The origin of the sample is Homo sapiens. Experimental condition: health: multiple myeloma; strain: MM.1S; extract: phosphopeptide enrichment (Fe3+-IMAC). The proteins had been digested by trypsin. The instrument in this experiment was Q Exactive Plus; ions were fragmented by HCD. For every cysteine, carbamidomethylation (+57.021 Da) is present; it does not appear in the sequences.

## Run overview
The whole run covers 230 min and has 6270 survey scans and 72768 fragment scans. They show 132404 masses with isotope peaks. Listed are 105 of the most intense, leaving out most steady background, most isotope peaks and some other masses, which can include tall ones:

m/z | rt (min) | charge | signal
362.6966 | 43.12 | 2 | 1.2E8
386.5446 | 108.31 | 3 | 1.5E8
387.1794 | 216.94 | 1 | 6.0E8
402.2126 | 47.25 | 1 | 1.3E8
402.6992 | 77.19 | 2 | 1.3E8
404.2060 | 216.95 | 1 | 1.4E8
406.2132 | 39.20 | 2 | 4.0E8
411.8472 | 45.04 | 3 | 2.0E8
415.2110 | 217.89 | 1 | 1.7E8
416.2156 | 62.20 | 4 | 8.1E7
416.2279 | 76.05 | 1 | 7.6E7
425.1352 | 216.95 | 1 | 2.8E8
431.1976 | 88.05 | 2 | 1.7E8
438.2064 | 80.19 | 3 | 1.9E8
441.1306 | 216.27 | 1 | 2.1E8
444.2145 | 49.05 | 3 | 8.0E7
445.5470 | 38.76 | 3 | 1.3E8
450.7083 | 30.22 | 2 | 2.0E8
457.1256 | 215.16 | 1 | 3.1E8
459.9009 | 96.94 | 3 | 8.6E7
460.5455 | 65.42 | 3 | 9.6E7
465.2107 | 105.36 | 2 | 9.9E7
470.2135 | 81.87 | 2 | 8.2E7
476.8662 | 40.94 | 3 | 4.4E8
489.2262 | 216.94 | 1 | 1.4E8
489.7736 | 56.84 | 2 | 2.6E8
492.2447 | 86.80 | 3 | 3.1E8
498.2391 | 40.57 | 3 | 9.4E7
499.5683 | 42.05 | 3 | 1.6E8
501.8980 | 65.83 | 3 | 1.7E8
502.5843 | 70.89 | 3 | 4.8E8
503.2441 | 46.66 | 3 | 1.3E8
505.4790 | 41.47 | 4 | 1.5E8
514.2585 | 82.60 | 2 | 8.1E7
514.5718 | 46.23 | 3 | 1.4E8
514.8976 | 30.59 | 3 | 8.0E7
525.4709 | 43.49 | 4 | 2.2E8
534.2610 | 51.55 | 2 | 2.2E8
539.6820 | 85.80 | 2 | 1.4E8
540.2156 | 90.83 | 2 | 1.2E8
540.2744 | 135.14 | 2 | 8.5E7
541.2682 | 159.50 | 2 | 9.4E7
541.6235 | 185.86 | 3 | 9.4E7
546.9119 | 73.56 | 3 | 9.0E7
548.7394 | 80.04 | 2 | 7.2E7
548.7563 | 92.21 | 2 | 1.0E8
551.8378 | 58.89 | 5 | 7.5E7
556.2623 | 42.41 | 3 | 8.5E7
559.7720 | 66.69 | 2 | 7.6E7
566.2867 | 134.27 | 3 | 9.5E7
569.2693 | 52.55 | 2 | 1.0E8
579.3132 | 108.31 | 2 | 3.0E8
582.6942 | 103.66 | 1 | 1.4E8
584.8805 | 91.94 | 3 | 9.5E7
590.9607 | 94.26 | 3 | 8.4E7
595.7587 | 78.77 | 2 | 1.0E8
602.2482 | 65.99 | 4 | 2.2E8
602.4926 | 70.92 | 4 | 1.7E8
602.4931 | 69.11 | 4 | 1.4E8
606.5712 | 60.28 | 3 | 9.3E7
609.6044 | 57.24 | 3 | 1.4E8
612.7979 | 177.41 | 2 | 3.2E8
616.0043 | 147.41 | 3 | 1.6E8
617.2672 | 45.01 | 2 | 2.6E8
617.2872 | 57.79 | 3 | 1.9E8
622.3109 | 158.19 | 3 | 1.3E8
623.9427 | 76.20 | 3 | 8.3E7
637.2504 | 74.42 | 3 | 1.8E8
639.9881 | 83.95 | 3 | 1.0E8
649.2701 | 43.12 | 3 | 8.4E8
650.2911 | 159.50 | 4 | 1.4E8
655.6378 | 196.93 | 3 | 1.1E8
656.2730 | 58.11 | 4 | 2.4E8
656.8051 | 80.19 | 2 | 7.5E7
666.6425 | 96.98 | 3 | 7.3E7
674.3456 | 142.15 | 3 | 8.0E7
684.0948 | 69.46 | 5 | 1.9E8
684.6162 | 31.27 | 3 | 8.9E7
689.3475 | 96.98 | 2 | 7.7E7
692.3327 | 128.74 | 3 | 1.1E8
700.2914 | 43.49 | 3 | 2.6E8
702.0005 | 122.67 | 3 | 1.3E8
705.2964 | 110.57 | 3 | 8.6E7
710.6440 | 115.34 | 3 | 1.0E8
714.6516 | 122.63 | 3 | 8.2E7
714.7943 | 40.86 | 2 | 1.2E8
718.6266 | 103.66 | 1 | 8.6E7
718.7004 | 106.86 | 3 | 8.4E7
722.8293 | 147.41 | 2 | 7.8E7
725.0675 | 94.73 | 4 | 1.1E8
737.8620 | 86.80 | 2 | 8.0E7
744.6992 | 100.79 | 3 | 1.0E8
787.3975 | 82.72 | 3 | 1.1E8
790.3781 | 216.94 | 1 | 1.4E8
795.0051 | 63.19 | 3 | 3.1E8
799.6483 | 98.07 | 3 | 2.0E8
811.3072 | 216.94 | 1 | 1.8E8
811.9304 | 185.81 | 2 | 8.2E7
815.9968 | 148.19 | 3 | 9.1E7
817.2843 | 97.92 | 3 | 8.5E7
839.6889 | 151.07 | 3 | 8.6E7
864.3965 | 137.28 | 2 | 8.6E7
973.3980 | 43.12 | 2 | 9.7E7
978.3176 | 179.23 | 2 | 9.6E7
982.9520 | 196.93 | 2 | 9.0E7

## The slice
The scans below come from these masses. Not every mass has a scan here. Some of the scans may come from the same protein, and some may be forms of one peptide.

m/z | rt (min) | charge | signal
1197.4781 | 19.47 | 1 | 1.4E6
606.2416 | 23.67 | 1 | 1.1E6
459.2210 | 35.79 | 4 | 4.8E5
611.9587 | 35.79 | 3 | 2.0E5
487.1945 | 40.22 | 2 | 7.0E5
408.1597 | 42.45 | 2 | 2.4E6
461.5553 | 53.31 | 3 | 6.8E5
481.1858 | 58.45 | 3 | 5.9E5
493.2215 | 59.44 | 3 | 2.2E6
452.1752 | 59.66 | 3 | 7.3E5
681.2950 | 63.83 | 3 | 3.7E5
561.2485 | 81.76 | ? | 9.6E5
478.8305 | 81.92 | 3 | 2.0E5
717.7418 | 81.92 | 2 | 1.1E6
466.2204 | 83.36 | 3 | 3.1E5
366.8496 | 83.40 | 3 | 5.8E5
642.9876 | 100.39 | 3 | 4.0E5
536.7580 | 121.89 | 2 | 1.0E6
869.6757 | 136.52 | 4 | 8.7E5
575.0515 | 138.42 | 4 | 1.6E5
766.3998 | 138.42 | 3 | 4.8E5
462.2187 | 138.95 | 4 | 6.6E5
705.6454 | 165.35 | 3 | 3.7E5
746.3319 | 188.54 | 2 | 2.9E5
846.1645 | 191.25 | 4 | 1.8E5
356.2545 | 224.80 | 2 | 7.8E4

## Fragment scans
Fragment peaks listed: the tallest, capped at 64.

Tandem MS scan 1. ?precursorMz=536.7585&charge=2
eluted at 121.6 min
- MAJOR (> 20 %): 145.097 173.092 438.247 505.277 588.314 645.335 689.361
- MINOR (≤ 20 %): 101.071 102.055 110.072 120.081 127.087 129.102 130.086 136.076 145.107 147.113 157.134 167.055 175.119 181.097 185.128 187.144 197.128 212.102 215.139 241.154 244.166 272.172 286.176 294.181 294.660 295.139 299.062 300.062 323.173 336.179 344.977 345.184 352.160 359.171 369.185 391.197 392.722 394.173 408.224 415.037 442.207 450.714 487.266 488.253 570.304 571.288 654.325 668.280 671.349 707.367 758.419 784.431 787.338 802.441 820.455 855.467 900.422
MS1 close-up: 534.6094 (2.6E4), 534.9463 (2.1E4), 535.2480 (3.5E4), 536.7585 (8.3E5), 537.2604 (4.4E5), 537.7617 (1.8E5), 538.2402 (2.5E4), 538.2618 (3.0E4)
Identified fragments: y_1 +K at 147.113; y_2 +F at 294.181; y_3 +N at 408.224; y_4 +P at 505.277; y_6 +TT(ph) at 787.338; y_6(2+) at 394.173; y_7 +I at 900.422; y_7(2+) at 450.714; b_2 +TA at 173.092; b_3 +I at 286.176; y_1-H2O at 129.102; y_1-NH3 at 130.086; y_3-NH3 at 391.197; y_4-H2O at 487.266; y_4-NH3 at 488.253; y_5-H3PO4 at 588.314; y_5-H2O at 668.280; y_5-H3PO4(2+) at 294.660; y_6-H3PO4 at 689.361; y_6-H3PO4(2+) at 345.184; y_7-H3PO4 at 802.441; a_2 at 145.097; internal AI-CO at 157.134; internal AI at 185.128; internal IT-CO at 187.144; internal IT-H2O at 197.128; internal PN at 212.102; internal IT at 215.139; internal PNF at 359.171; F immonium at 120.081
Hits:
1. TAITT(ph)PNFK (prob. 0.99)
Source protein: Nucleolar and spindle-associated protein 1 (NUSAP1, Q9BXS6)

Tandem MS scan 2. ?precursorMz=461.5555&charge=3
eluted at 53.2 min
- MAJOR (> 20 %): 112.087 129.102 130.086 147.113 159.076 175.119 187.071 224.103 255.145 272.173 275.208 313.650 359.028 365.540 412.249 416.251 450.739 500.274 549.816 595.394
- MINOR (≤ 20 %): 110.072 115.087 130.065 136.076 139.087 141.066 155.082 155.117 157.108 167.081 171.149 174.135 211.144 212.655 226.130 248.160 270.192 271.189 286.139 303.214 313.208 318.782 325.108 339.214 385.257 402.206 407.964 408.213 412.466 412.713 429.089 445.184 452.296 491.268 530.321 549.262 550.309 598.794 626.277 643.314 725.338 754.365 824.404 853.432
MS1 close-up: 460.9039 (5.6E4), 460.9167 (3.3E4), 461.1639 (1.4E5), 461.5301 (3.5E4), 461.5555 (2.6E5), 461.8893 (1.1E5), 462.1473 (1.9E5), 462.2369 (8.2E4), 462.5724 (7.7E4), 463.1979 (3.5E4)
Identified fragments: y_1 +K at 147.113; y_2 +K at 275.208; y_9(2+) at 549.262; y_10(2+) +V at 598.794; b_2 +DA at 187.071; b_3 +V at 286.139; y_1-H2O at 129.102; y_1-NH3 at 130.086; y_8-H3PO4(2+) at 450.739; y_9-H3PO4(2+) at 500.274; a_2 at 159.076; R-NH3 immonium at 112.087
Hits:
1. DAVVGRPS(ph)MDKK (prob. 0.90)
Source protein: Atlastin-3 (ATL3, Q6DD88)

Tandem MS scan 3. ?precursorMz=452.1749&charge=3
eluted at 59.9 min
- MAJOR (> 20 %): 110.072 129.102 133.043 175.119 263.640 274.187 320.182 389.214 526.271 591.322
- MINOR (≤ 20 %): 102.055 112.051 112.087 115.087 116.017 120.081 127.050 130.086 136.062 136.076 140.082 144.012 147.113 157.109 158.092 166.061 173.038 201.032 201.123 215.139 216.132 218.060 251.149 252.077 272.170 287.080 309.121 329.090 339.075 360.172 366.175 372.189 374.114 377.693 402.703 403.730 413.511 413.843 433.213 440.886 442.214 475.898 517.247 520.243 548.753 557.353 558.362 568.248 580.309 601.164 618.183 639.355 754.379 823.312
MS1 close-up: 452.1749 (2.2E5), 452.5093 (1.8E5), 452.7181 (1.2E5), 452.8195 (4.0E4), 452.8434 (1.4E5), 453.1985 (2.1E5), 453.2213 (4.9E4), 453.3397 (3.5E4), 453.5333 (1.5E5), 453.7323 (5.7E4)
Identified fragments: y_1 +R at 175.119; y_2 +V at 274.187; y_3 +D at 389.214; y_4 +H at 526.271; y_4(2+) at 263.640; y_5 +L at 639.355; y_5(2+) at 320.182; y_6 +D at 754.379; y_6(2+) at 377.693; y_7(2+) +E at 442.214; b_2 +CG at 218.060; y_1-H2O at 157.109; y_1-NH3 at 158.092; y_3-NH3 at 372.189; y_7-H2O(2+) at 433.213; y_9-H3PO4(2+) at 520.243; y_10-H3PO4(2+) at 548.753; b_3-H3PO4 at 287.080; b_4-H3PO4 at 374.114; b_6-H3PO4 at 618.183; a_1 at 133.043; internal LH at 251.149; internal DLH at 366.175; E immonium at 102.055; H immonium at 110.072; R-NH3 immonium at 112.087
Hits:
1. CGS(ph)SEDLHDVR (prob. 0.80)
2. CGSS(ph)EDLHDVR (prob. 0.20)
Source protein: a variant or close relative of Hepatoma-derived growth factor-related protein 2 (HDGFL2, Q7Z4V5)

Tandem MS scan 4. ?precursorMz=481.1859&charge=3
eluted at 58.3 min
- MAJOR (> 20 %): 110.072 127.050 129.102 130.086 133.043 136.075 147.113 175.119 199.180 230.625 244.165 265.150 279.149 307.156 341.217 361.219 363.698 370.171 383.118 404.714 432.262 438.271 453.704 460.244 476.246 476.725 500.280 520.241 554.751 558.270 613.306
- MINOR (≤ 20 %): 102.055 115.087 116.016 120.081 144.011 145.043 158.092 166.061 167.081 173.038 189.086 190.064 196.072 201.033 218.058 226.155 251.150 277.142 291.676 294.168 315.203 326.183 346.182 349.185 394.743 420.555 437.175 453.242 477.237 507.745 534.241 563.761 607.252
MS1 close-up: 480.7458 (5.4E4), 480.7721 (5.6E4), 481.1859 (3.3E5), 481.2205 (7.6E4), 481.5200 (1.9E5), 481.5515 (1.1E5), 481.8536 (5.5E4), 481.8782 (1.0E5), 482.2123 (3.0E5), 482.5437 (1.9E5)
Identified fragments: y_1 +R at 175.119; y_3 +SV at 361.219; y_4 +D at 476.246; y_5 +H at 613.306; y_5(2+) at 307.156; y_6(2+) +L at 363.698; b_2 +CG at 218.058; y_1-NH3 at 158.092; y_8-H2O(2+) at 476.725; y_9-H3PO4(2+) at 520.241; y_10-H3PO4(2+) at 563.761; a_1 at 133.043; a_2 at 190.064; E immonium at 102.055; H immonium at 110.072
Hits:
1. CGSS(ph)EDLHDSVR (prob. 0.90)
2. CGS(ph)SEDLHDSVR (prob. 0.10)
Source protein: Hepatoma-derived growth factor-related protein 2 (HDGFL2, Q7Z4V5)

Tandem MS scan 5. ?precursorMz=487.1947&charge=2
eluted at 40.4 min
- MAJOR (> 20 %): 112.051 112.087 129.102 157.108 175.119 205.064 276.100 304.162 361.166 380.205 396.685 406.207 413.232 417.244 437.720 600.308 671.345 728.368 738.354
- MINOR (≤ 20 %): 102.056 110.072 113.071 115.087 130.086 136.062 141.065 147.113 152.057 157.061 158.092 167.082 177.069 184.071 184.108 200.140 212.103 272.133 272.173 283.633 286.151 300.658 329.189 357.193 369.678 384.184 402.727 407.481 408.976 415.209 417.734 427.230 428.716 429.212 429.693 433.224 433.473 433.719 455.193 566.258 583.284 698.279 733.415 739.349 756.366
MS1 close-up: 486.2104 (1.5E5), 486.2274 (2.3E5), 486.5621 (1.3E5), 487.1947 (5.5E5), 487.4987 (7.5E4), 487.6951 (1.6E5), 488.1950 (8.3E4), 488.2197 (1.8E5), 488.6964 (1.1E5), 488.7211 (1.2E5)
Identified fragments: y_1 +R at 175.119; y_2 +E at 304.162; y_3 +L at 417.244; y_5 +NS(ph) at 698.279; b_2 +M(ox)G at 205.064; b_3 +A at 276.100; y_1-H2O at 157.108; y_1-NH3 at 158.092; y_2-H2O at 286.151; y_5-H3PO4 at 600.308; y_5-H3PO4(2+) at 300.658; y_6-H3PO4 at 671.345; y_7-H3PO4 at 728.368; b_2-CH4SO at 141.065; b_3-CH4SO at 212.103; a_2 at 177.069; prec-CH4SO(2+) at 455.193; E immonium at 102.056; R-NH3 immonium at 112.087
Hits:
1. M(ox)GANS(ph)LER (prob. 0.99)
Source protein: Heterogeneous nuclear ribonucleoprotein M (HNRNPM, P52272)

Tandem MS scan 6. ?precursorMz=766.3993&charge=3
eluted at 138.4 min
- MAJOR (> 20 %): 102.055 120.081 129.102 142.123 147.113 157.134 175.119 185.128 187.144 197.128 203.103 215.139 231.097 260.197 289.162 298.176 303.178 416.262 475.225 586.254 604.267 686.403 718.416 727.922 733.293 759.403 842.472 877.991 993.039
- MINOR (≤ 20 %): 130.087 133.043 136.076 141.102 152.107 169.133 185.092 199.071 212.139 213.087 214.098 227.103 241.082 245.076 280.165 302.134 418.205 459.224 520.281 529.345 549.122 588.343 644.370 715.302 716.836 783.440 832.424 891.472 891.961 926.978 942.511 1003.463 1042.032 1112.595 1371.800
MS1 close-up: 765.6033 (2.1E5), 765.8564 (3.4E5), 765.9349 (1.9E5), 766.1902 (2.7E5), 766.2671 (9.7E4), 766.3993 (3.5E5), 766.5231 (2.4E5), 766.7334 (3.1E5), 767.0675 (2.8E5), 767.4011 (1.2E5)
Identified fragments: y_1 +K at 147.113; y_2 +L at 260.197; y_6 at 718.416; y_10(2+) at 588.343; y_12 +PV at 1371.800; y_12(2+) at 686.403; y_15(2+) +TQT(ph) at 891.472; y_16(2+) +A at 926.978; y_18(2+) +TE at 1042.032; b_2 +LT at 215.139; y_1-H2O at 129.102; y_1-NH3 at 130.087; y_13-H3PO4(2+) at 727.922; y_14-NH3(2+) at 832.424; y_15-H3PO4(2+) at 842.472; y_16-H3PO4(2+) at 877.991; y_17-H3PO4(2+) at 942.511; y_18-H3PO4(2+) at 993.039; b_2-H2O at 197.128; b_3-H2O at 298.176; a_2 at 187.144; internal TEA at 302.134; internal PVFD at 459.224; E immonium at 102.055; F immonium at 120.081
Hits:
1. LTTEATQT(ph)PVSNKKPVFDLK (prob. 0.98)
Source protein: Nucleolar and spindle-associated protein 1 (NUSAP1, Q9BXS6)

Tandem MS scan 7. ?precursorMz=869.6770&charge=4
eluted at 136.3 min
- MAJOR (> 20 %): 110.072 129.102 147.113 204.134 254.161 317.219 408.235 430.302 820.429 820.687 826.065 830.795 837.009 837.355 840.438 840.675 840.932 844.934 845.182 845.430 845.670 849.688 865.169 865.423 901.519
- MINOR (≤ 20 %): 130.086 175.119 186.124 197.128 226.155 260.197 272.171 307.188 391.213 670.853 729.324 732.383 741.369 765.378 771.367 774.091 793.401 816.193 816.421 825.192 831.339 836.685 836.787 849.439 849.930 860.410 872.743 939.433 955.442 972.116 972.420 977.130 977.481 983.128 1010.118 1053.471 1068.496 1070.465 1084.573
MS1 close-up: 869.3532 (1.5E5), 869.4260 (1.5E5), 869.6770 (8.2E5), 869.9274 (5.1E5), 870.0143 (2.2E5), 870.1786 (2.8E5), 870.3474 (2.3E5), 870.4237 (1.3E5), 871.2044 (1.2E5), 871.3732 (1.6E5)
Identified fragments: -
Hits: none found

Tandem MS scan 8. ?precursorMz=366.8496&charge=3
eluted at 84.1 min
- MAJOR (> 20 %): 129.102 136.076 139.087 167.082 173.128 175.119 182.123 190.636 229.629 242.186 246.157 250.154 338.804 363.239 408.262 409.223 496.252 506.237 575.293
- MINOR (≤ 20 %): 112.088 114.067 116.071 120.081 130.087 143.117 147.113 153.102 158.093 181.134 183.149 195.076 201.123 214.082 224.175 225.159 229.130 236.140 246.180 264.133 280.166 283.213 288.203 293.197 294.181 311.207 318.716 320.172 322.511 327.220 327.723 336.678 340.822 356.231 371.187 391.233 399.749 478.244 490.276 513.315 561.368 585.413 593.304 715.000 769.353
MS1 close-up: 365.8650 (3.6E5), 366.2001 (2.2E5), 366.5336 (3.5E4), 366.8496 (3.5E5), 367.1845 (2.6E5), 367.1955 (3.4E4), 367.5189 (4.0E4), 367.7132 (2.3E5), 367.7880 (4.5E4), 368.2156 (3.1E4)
Identified fragments: y_1 +R at 175.119; y_2 +A at 246.157; y_3 +Y at 409.223; y_4 +S at 496.252; y_5 +P at 593.304; b_2 +KI at 242.186; b_4 +S(ph)P at 506.237; y_1-NH3 at 158.093; y_2-NH3 at 229.130; y_4-H2O at 478.244; y_5-H2O at 575.293; y_6-H2O(2+) at 336.678; b_2-H2O at 224.175; b_2-NH3 at 225.159; b_3-H3PO4 at 311.207; b_4-H3PO4 at 408.262; R-NH3 immonium at 112.088; Y immonium at 136.076
Hits:
1. KIS(ph)PPSYAR (prob. 0.99)
Source protein: CLK4-associating serine/arginine rich protein (CLASRP, Q8N2M8)

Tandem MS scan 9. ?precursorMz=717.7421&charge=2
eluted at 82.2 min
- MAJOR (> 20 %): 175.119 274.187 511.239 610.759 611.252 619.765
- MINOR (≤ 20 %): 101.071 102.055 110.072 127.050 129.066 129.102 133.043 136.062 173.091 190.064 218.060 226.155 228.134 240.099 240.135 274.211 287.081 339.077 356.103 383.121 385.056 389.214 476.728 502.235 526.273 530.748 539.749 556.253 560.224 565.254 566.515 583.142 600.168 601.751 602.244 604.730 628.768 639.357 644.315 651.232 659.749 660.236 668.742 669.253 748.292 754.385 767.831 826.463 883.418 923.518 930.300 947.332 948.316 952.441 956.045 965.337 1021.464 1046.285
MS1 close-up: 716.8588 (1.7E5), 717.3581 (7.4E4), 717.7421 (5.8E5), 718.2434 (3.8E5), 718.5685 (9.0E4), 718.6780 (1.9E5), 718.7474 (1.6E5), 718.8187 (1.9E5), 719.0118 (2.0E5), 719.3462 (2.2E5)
Identified fragments: y_1 +R at 175.119; y_2 +V at 274.187; y_3 +D at 389.214; y_4 +H at 526.273; y_5 +L at 639.357; y_6 +D at 754.385; b_2 +CG at 218.060; b_3 +S(ph) at 385.056; y_8-H3PO4 at 952.441; y_8-H3PO4(2+) at 476.728; y_9-H3PO4(2+) at 560.224; b_3-H3PO4 at 287.081; a_1 at 133.043; a_2 at 190.064; E immonium at 102.055; H immonium at 110.072
Hits:
1. CGS(ph)S(ph)EDLHDVR (prob. 0.99)
Source protein: a variant or close relative of Hepatoma-derived growth factor-related protein 2 (HDGFL2, Q7Z4V5)

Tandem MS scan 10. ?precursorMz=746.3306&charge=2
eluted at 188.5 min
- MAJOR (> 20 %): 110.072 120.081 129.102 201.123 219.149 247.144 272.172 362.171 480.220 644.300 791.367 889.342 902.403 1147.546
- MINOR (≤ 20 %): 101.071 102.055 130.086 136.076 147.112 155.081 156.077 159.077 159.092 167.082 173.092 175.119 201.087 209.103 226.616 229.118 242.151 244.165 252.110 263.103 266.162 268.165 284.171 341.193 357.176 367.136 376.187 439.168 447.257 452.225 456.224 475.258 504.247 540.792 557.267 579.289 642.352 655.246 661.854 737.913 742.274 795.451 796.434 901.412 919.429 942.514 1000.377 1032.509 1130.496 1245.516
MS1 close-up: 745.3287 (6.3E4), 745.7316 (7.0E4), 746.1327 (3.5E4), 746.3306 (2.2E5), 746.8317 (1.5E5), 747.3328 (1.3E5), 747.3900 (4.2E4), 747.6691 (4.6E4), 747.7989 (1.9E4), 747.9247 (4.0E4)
Identified fragments: y_1 +R at 175.119; y_2 +P at 272.172; y_3 +S(ph) at 439.168; y_5 +TD at 655.246; y_6 +S at 742.274; y_7 +F at 889.342; y_9 +LQ at 1130.496; y_10 +D at 1245.516; b_2 +VF at 247.144; b_3 +D at 362.171; b_4 +L at 475.258; y_3-H3PO4 at 341.193; y_4-H3PO4 at 456.224; y_5-H3PO4 at 557.267; y_6-H3PO4 at 644.300; y_7-H3PO4 at 791.367; y_8-H3PO4 at 919.429; y_8-NH3 at 1000.377; y_9-H3PO4 at 1032.509; y_10-H3PO4 at 1147.546; a_2 at 219.149; a_4 at 447.257; internal DL-CO at 201.123; internal DL at 229.118; internal LQ at 242.151; internal FD at 263.103; internal DLQ at 357.176; internal FDL at 376.187; internal FDLQ at 504.247; Q immonium at 101.071; F immonium at 120.081
Hits:
1. VFDLQFSTDS(ph)PR (prob. 0.99)
Source protein: Condensin complex subunit 2 (NCAPH, Q15003)

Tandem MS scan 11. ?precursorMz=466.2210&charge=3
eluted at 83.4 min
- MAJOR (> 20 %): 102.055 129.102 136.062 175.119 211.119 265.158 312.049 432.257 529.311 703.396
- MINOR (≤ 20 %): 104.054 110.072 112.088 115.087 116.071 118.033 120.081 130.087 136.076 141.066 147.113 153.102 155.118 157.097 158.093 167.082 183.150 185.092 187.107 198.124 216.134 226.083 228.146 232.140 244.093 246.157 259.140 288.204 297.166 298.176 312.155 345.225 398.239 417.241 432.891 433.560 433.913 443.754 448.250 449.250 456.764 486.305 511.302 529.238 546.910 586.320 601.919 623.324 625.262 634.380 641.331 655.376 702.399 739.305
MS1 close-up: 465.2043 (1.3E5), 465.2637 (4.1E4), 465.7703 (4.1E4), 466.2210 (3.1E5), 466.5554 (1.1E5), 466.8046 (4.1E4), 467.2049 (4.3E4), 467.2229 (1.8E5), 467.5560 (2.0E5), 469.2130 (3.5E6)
Identified fragments: y_1 +R at 175.119; y_2 +G at 232.140; y_3 +L at 345.225; y_4 +S at 432.257; y_5 +P at 529.311; y_5(2+) at 265.158; b_2 +KS at 216.134; b_5 +S(ph)LE at 625.262; b_6 +N at 739.305; y_1-NH3 at 158.093; y_5-H2O at 511.302; b_2-H2O at 198.124; b_4-H3PO4 at 398.239; b_6-H3PO4 at 641.331; prec-H3PO4(3+) at 433.560; internal PSL at 298.176; E immonium at 102.055; R-NH3 immonium at 112.088
Hits:
1. KSS(ph)LENEPSLGR (prob. 0.90)
2. KS(ph)SLENEPSLGR (prob. 0.10)
Source protein: N-acetyltransferase ESCO2 (ESCO2, Q56NI9)

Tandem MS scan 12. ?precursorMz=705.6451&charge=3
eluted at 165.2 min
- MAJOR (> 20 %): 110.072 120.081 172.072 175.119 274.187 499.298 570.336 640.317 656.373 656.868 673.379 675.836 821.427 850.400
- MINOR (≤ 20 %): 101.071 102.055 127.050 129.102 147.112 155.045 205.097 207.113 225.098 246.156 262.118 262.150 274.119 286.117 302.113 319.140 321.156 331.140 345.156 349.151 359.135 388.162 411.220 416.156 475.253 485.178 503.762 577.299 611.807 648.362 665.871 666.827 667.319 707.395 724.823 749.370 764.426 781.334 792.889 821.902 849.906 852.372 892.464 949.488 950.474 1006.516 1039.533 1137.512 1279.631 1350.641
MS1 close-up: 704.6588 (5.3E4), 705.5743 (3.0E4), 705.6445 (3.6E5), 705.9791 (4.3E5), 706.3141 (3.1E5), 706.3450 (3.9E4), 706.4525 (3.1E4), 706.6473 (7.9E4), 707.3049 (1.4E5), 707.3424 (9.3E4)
Identified fragments: y_1 +R at 175.119; y_2 +A at 246.156; y_5 +PGV at 499.298; y_6 +A at 570.336; y_7 +H at 707.395; y_9(2+) +GG at 411.220; y_11 +GA at 949.488; y_11(2+) at 475.253; y_12 +G at 1006.516; y_12(2+) at 503.762; y_13(2+) +F at 577.299; y_16(2+) +AGS(ph) at 724.823; b_2 +GN at 172.072; b_3 +F at 319.140; y_14-H3PO4(2+) at 611.807; y_15-H3PO4 at 1279.631; y_15-H3PO4(2+) at 640.317; y_16-H3PO4(2+) at 675.836; y_17-H3PO4(2+) at 749.370; y_18-H3PO4(2+) at 792.889; y_20-H3PO4(2+) at 849.906; b_2-NH3 at 155.045; b_3-NH3 at 302.113; b_4-NH3 at 359.135; b_5-NH3 at 416.156; internal FG at 205.097; internal NF at 262.118; internal FGGS at 349.151; H immonium at 110.072; F immonium at 120.081; y_20-H3PO4(2+) isotope at 850.400
Hits:
1. GNFGGSFAGS(ph)FGGAGGHAPGVAR (prob. 0.99)
Source protein: Heterogeneous nuclear ribonucleoprotein M (HNRNPM, P52272)

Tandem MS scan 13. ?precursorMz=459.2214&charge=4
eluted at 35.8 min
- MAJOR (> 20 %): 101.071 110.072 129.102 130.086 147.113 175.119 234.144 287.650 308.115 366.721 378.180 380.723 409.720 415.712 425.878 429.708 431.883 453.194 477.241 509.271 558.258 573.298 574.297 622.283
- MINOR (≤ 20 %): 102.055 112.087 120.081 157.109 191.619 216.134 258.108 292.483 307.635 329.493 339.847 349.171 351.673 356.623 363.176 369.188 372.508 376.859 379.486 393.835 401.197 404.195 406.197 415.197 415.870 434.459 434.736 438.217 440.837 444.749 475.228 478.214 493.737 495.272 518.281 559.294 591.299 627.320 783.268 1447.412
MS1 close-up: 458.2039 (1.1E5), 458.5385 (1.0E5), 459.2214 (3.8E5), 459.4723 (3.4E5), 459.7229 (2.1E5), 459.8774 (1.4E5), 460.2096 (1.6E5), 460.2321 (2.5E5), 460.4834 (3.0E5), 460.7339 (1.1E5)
Identified fragments: y_1 +K at 147.113; y_2 +S at 234.144; y_3 +D at 349.171; y_4 +E at 478.214; y_5 +L at 591.299; b_2(2+) +RR at 157.109; b_6(2+) at 429.708; b_7(2+) +Q at 493.737; b_7(3+) at 329.493; b_8(2+) +E at 558.258; b_8(3+) at 372.508; b_9(2+) +Q at 622.283; b_9(3+) at 415.197; y_1-H2O at 129.102; y_1-NH3 at 130.086; y_2-H2O at 216.134; b_3-H3PO4(2+) at 191.619; b_6-H3PO4(2+) at 380.723; b_7-H3PO4(2+) at 444.749; b_8-H3PO4(2+) at 509.271; internal QE at 258.108; Q immonium at 101.071; E immonium at 102.055; H immonium at 110.072; R-NH3 immonium at 112.087
Hits:
1. RRS(ph)LQHQEQLEDSK (prob. 0.99)
Source protein: Protein PIMREG (PIMREG, Q9BSJ6)

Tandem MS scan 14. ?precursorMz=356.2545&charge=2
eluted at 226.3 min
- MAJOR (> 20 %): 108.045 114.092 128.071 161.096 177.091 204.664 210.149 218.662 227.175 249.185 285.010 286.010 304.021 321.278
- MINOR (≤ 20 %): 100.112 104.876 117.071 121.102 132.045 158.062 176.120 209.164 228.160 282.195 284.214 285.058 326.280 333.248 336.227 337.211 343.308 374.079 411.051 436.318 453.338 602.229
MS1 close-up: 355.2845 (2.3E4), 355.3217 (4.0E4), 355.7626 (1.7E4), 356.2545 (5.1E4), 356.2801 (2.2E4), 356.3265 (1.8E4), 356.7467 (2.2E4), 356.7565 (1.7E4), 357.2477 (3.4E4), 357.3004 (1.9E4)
Identified fragments: -
Hits: unassigned

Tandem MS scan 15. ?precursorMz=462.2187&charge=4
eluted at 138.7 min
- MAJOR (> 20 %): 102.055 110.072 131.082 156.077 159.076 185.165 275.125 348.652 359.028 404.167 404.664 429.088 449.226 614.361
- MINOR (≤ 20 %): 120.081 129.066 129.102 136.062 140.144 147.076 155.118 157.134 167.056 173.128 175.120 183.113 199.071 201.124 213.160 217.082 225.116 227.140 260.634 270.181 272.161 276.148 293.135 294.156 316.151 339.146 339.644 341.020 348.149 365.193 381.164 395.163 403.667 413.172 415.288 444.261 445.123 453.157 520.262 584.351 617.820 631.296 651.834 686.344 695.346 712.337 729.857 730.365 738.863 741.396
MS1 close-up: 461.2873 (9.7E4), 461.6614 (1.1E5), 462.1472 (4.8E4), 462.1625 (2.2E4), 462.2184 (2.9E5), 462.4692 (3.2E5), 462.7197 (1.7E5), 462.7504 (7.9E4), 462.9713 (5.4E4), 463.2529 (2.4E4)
Identified fragments: -
Hits: unidentified

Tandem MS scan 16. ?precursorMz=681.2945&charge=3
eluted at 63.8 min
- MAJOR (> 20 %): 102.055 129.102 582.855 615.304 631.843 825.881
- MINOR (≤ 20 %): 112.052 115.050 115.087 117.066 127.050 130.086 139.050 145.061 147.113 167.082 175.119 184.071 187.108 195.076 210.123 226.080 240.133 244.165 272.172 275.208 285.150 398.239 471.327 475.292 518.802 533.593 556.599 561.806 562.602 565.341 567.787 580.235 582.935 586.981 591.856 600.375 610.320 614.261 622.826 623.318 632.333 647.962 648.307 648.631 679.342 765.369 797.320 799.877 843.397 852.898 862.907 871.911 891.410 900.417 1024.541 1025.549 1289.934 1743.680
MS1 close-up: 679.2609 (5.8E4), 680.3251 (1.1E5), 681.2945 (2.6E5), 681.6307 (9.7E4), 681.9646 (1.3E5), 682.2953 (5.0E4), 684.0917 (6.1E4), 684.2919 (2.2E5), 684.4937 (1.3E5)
Identified fragments: y_1 +K at 147.113; y_2 +K at 275.208; y_4 +PV at 471.327; y_5 +E at 600.375; y_11(2+) at 679.342; y_13(2+) +GD at 765.369; b_2 +GS at 145.061; y_1-H2O at 129.102; y_1-NH3 at 130.086; y_14-H3PO4(2+) at 799.877; y_15-H3PO4(2+) at 843.397; y_16-H3PO4(2+) at 871.911; y_17-H3PO4(2+) at 900.417; b_2-H2O at 127.050; b_3-H2O at 184.071; a_2 at 117.066; prec-H3PO4(3+) at 648.631; E immonium at 102.055
Hits:
1. GSGGSS(ph)GDELREDDEPVKK (prob. 0.90)
2. GSGGS(ph)SGDELREDDEPVKK (prob. 0.05)
Source protein: Hepatoma-derived growth factor-related protein 2 (HDGFL2, Q7Z4V5)

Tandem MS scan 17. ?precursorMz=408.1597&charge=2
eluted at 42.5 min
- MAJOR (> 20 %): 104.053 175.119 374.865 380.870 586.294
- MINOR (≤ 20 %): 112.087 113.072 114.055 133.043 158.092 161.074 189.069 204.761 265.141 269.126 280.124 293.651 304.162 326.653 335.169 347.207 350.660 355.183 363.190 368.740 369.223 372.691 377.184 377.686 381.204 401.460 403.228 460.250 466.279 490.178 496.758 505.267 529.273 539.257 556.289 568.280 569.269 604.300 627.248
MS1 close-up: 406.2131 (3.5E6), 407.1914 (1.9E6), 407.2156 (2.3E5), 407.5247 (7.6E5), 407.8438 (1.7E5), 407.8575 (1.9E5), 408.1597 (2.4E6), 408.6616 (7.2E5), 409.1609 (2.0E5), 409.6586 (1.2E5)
Identified fragments: y_1 +R at 175.119; y_2 +E at 304.162; y_3 +V at 403.228; y_4 +G at 460.250; y_5 +S(ph) at 627.248; b_2 +MG at 189.069; y_1-NH3 at 158.092; y_5-H3PO4 at 529.273; y_5-H3PO4(2+) at 265.141; y_6-H3PO4 at 586.294; y_6-H3PO4(2+) at 293.651; a_2 at 161.074; M immonium at 104.053; R-NH3 immonium at 112.087
Hits:
1. MGS(ph)GVER (prob. 0.99)
Source protein: Heterogeneous nuclear ribonucleoprotein M (HNRNPM, P52272)

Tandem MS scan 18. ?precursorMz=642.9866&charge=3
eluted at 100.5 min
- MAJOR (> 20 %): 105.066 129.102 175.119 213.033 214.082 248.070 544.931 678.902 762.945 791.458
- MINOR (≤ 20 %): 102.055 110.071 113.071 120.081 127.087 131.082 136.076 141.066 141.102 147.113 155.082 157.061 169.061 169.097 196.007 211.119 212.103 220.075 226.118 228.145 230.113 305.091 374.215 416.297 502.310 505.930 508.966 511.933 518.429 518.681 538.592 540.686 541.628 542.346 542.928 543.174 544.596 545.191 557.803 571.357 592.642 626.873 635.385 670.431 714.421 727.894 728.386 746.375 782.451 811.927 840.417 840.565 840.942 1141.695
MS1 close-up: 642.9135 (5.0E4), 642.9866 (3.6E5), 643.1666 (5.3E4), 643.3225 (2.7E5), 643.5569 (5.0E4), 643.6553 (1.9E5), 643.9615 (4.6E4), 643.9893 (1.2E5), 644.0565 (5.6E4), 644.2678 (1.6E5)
Identified fragments: y_1 +R at 175.119; y_3 +LK at 416.297; y_13(2+) at 727.894; y_15(2+) +PA at 811.927; y_15(3+) at 541.628; b_2 +SC at 248.070; b_3 +G at 305.091; y_5-H3PO4 at 542.346; y_6-H3PO4 at 670.431; y_11-H3PO4 at 1141.695; y_11-H3PO4(2+) at 571.357; y_12-H3PO4(2+) at 635.385; y_13-H3PO4(2+) at 678.902; y_14-H3PO4(2+) at 714.421; y_15-H3PO4(2+) at 762.945; y_16-H3PO4(2+) at 791.458; a_2 at 220.075; internal GPA at 226.118
Hits:
1. SCGPASQSTLGLKGS(ph)LKR (prob. 0.95)
Source protein: Nucleolar and spindle-associated protein 1 (NUSAP1, Q9BXS6)

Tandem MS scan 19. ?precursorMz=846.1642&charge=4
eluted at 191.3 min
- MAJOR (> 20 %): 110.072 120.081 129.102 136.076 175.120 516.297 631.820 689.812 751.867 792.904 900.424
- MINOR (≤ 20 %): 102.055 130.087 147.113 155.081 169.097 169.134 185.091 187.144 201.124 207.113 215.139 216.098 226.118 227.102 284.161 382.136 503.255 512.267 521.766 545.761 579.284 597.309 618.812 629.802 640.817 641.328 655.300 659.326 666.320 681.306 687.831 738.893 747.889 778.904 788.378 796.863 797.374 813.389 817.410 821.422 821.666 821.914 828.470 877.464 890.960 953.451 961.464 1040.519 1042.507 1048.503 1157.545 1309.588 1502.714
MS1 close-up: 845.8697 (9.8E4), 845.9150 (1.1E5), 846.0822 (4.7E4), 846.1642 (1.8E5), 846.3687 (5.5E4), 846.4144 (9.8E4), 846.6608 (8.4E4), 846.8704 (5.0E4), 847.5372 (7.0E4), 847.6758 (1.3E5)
Identified fragments: y_1 +K at 147.113; y_4 +NQN at 503.255; y_5 +Y at 666.320; y_6 +F at 813.389; y_7 +S at 900.424; b_17(2+) at 961.464; y_1-H2O at 129.102; y_1-NH3 at 130.087; b_2-H2O at 185.091; E immonium at 102.055; F immonium at 120.081; Y immonium at 136.076
Hits:
1. TTEINRLPSANQGS(ph)PFKSALSTVSFYNQNK as its M+2 isotope (prob. 0.50)
2. TTEINRLPS(ph)ANQGSPFKSALSTVSFYNQNK as its M+2 isotope (prob. 0.10)
3. TTEINRLPSANQGSPFKSALS(ph)TVSFYNQNK as its M+2 isotope (prob. 0.10)
4. TT(ph)EINRLPSANQGSPFKSALSTVSFYNQNK as its M+2 isotope (prob. 0.05)
5. other (prob. 0.25)
Source protein: N-acetyltransferase ESCO2 (ESCO2, Q56NI9), if the peptide is right

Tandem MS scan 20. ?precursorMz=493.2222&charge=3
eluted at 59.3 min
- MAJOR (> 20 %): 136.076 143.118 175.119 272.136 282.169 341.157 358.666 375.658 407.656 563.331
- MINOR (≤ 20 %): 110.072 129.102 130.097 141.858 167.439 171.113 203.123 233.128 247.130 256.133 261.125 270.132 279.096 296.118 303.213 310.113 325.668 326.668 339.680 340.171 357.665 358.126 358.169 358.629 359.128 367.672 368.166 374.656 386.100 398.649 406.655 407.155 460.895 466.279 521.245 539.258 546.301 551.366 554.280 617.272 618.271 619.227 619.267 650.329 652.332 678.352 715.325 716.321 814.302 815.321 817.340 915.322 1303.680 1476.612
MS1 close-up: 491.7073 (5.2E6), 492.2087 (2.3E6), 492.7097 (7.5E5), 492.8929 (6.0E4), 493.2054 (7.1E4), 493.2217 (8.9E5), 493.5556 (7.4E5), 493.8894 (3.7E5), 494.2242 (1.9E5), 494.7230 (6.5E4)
Identified fragments: y_1 +R at 175.119; y_2 +K at 303.213; y_3 +Y at 466.279; y_4 +P at 563.331; y_4(2+) at 282.169; y_5 +D at 678.352; y_5(2+) at 339.680; b_2 +RD at 272.136; b_7 at 915.322; y_4-NH3 at 546.301; b_3-H3PO4 at 341.157; b_5-H3PO4 at 539.258; b_5-H2O at 619.227; b_5-H3PO4(2+) at 270.132; b_5-H2O(2+) at 310.113; b_7-H3PO4 at 817.340; internal PY-CO at 233.128; internal PY at 261.125; internal YD at 279.096; Y immonium at 136.076
Hits:
1. RDS(ph)PTYDPYKR (prob. 0.98)
Source protein: CLK4-associating serine/arginine rich protein (CLASRP, Q8N2M8)

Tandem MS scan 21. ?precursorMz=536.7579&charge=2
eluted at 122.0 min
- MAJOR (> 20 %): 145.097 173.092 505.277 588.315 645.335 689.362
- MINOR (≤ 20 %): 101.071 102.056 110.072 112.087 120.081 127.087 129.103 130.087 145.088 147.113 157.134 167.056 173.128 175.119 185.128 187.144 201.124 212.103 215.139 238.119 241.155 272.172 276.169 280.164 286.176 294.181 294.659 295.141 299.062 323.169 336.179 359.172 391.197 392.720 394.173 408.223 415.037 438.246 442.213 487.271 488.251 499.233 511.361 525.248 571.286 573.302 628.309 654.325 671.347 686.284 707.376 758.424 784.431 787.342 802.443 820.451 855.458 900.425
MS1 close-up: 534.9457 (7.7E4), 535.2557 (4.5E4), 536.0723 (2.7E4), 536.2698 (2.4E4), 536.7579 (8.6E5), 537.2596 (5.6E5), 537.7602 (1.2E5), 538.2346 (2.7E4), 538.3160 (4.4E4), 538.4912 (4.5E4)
Same precursor as scan 1 and at about the same time. Recurring here: that scan's b_3, y_1, y_2, y_3, y_4, y_6, y_6(2+) and y_7.
Identified fragments: y_1 +K at 147.113; y_2 +F at 294.181; y_3 +N at 408.223; y_4 +P at 505.277; y_5 +T(ph) at 686.284; y_6 +T at 787.342; y_6(2+) at 394.173; y_7 +I at 900.425; b_2 +TA at 173.092; b_3 +I at 286.176; y_1-H2O at 129.103; y_1-NH3 at 130.087; y_2-H2O at 276.169; y_3-NH3 at 391.197; y_4-NH3 at 488.251; y_5-H3PO4 at 588.315; y_5-H3PO4(2+) at 294.659; y_6-H3PO4 at 689.362; y_7-H3PO4 at 802.443; a_2 at 145.097; internal AI-CO at 157.134; internal AI at 185.128; internal IT-CO at 187.144; internal PN at 212.103; internal IT at 215.139; internal PNF at 359.172; F immonium at 120.081
Hits:
1. TAITT(ph)PNFK (prob. 0.99)
Source protein: Nucleolar and spindle-associated protein 1 (NUSAP1, Q9BXS6)

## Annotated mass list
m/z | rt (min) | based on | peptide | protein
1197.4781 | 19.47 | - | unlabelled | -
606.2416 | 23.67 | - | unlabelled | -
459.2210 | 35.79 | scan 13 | RRS(ph)LQHQEQLEDSK | PIMREG
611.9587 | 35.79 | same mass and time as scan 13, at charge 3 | RRS(ph)LQHQEQLEDSK | PIMREG
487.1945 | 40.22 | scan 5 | M(ox)GANS(ph)LER | HNRNPM
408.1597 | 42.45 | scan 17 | MGS(ph)GVER | HNRNPM
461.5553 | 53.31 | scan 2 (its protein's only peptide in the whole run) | DAVVGRPS(ph)MDKK | ATL3 (rests on one peptide)
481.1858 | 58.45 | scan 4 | CGSS(ph)EDLHDSVR (site uncertain) | HDGFL2
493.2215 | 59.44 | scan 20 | RDS(ph)PTYDPYKR | CLASRP
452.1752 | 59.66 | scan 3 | CGS(ph)SEDLHDVR (site uncertain) | a variant or close relative of HDGFL2
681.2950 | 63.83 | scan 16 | GSGGSS(ph)GDELREDDEPVKK (site uncertain) | HDGFL2
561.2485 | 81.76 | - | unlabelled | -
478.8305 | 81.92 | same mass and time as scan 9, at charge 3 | CGS(ph)S(ph)EDLHDVR | a variant or close relative of HDGFL2
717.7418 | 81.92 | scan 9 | CGS(ph)S(ph)EDLHDVR | a variant or close relative of HDGFL2
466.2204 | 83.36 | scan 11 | KSS(ph)LENEPSLGR (site uncertain) | ESCO2
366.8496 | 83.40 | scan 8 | KIS(ph)PPSYAR | CLASRP
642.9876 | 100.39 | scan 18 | SCGPASQSTLGLKGS(ph)LKR | NUSAP1
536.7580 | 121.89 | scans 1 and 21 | TAITT(ph)PNFK | NUSAP1
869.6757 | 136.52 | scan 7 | unlabelled | -
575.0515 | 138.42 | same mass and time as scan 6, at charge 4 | LTTEATQT(ph)PVSNKKPVFDLK | NUSAP1
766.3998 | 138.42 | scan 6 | LTTEATQT(ph)PVSNKKPVFDLK | NUSAP1
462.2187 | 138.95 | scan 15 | unlabelled | -
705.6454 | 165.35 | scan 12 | GNFGGSFAGS(ph)FGGAGGHAPGVAR | HNRNPM
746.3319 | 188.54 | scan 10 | VFDLQFSTDS(ph)PR | NCAPH
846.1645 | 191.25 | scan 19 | TTEINRLPSANQGS(ph)PFKSALSTVSFYNQNK as its M+2 isotope (only a guess) | ESCO2, if the peptide is right
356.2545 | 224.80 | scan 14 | unlabelled | -

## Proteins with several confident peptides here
- Scans 1, 6, 18 and 21: 3 peptides of Nucleolar and spindle-associated protein 1 (NUSAP1, Q9BXS6). These scans cover residues 178-186, 255-272 and 342-361 of its 441 residues.
- Scans 3, 4, 9 and 16: 3 peptides of Hepatoma-derived growth factor-related protein 2 (HDGFL2, Q7Z4V5) or of its close relatives.
- Scans 5, 12 and 17: 3 peptides of Heterogeneous nuclear ribonucleoprotein M (HNRNPM, P52272). These scans cover residues 511-517, 571-578 and 628-650 of its 730 residues.
- Scans 8 and 20: 2 peptides of CLK4-associating serine/arginine rich protein (CLASRP, Q8N2M8). These scans cover residues 283-302 of its 674 residues.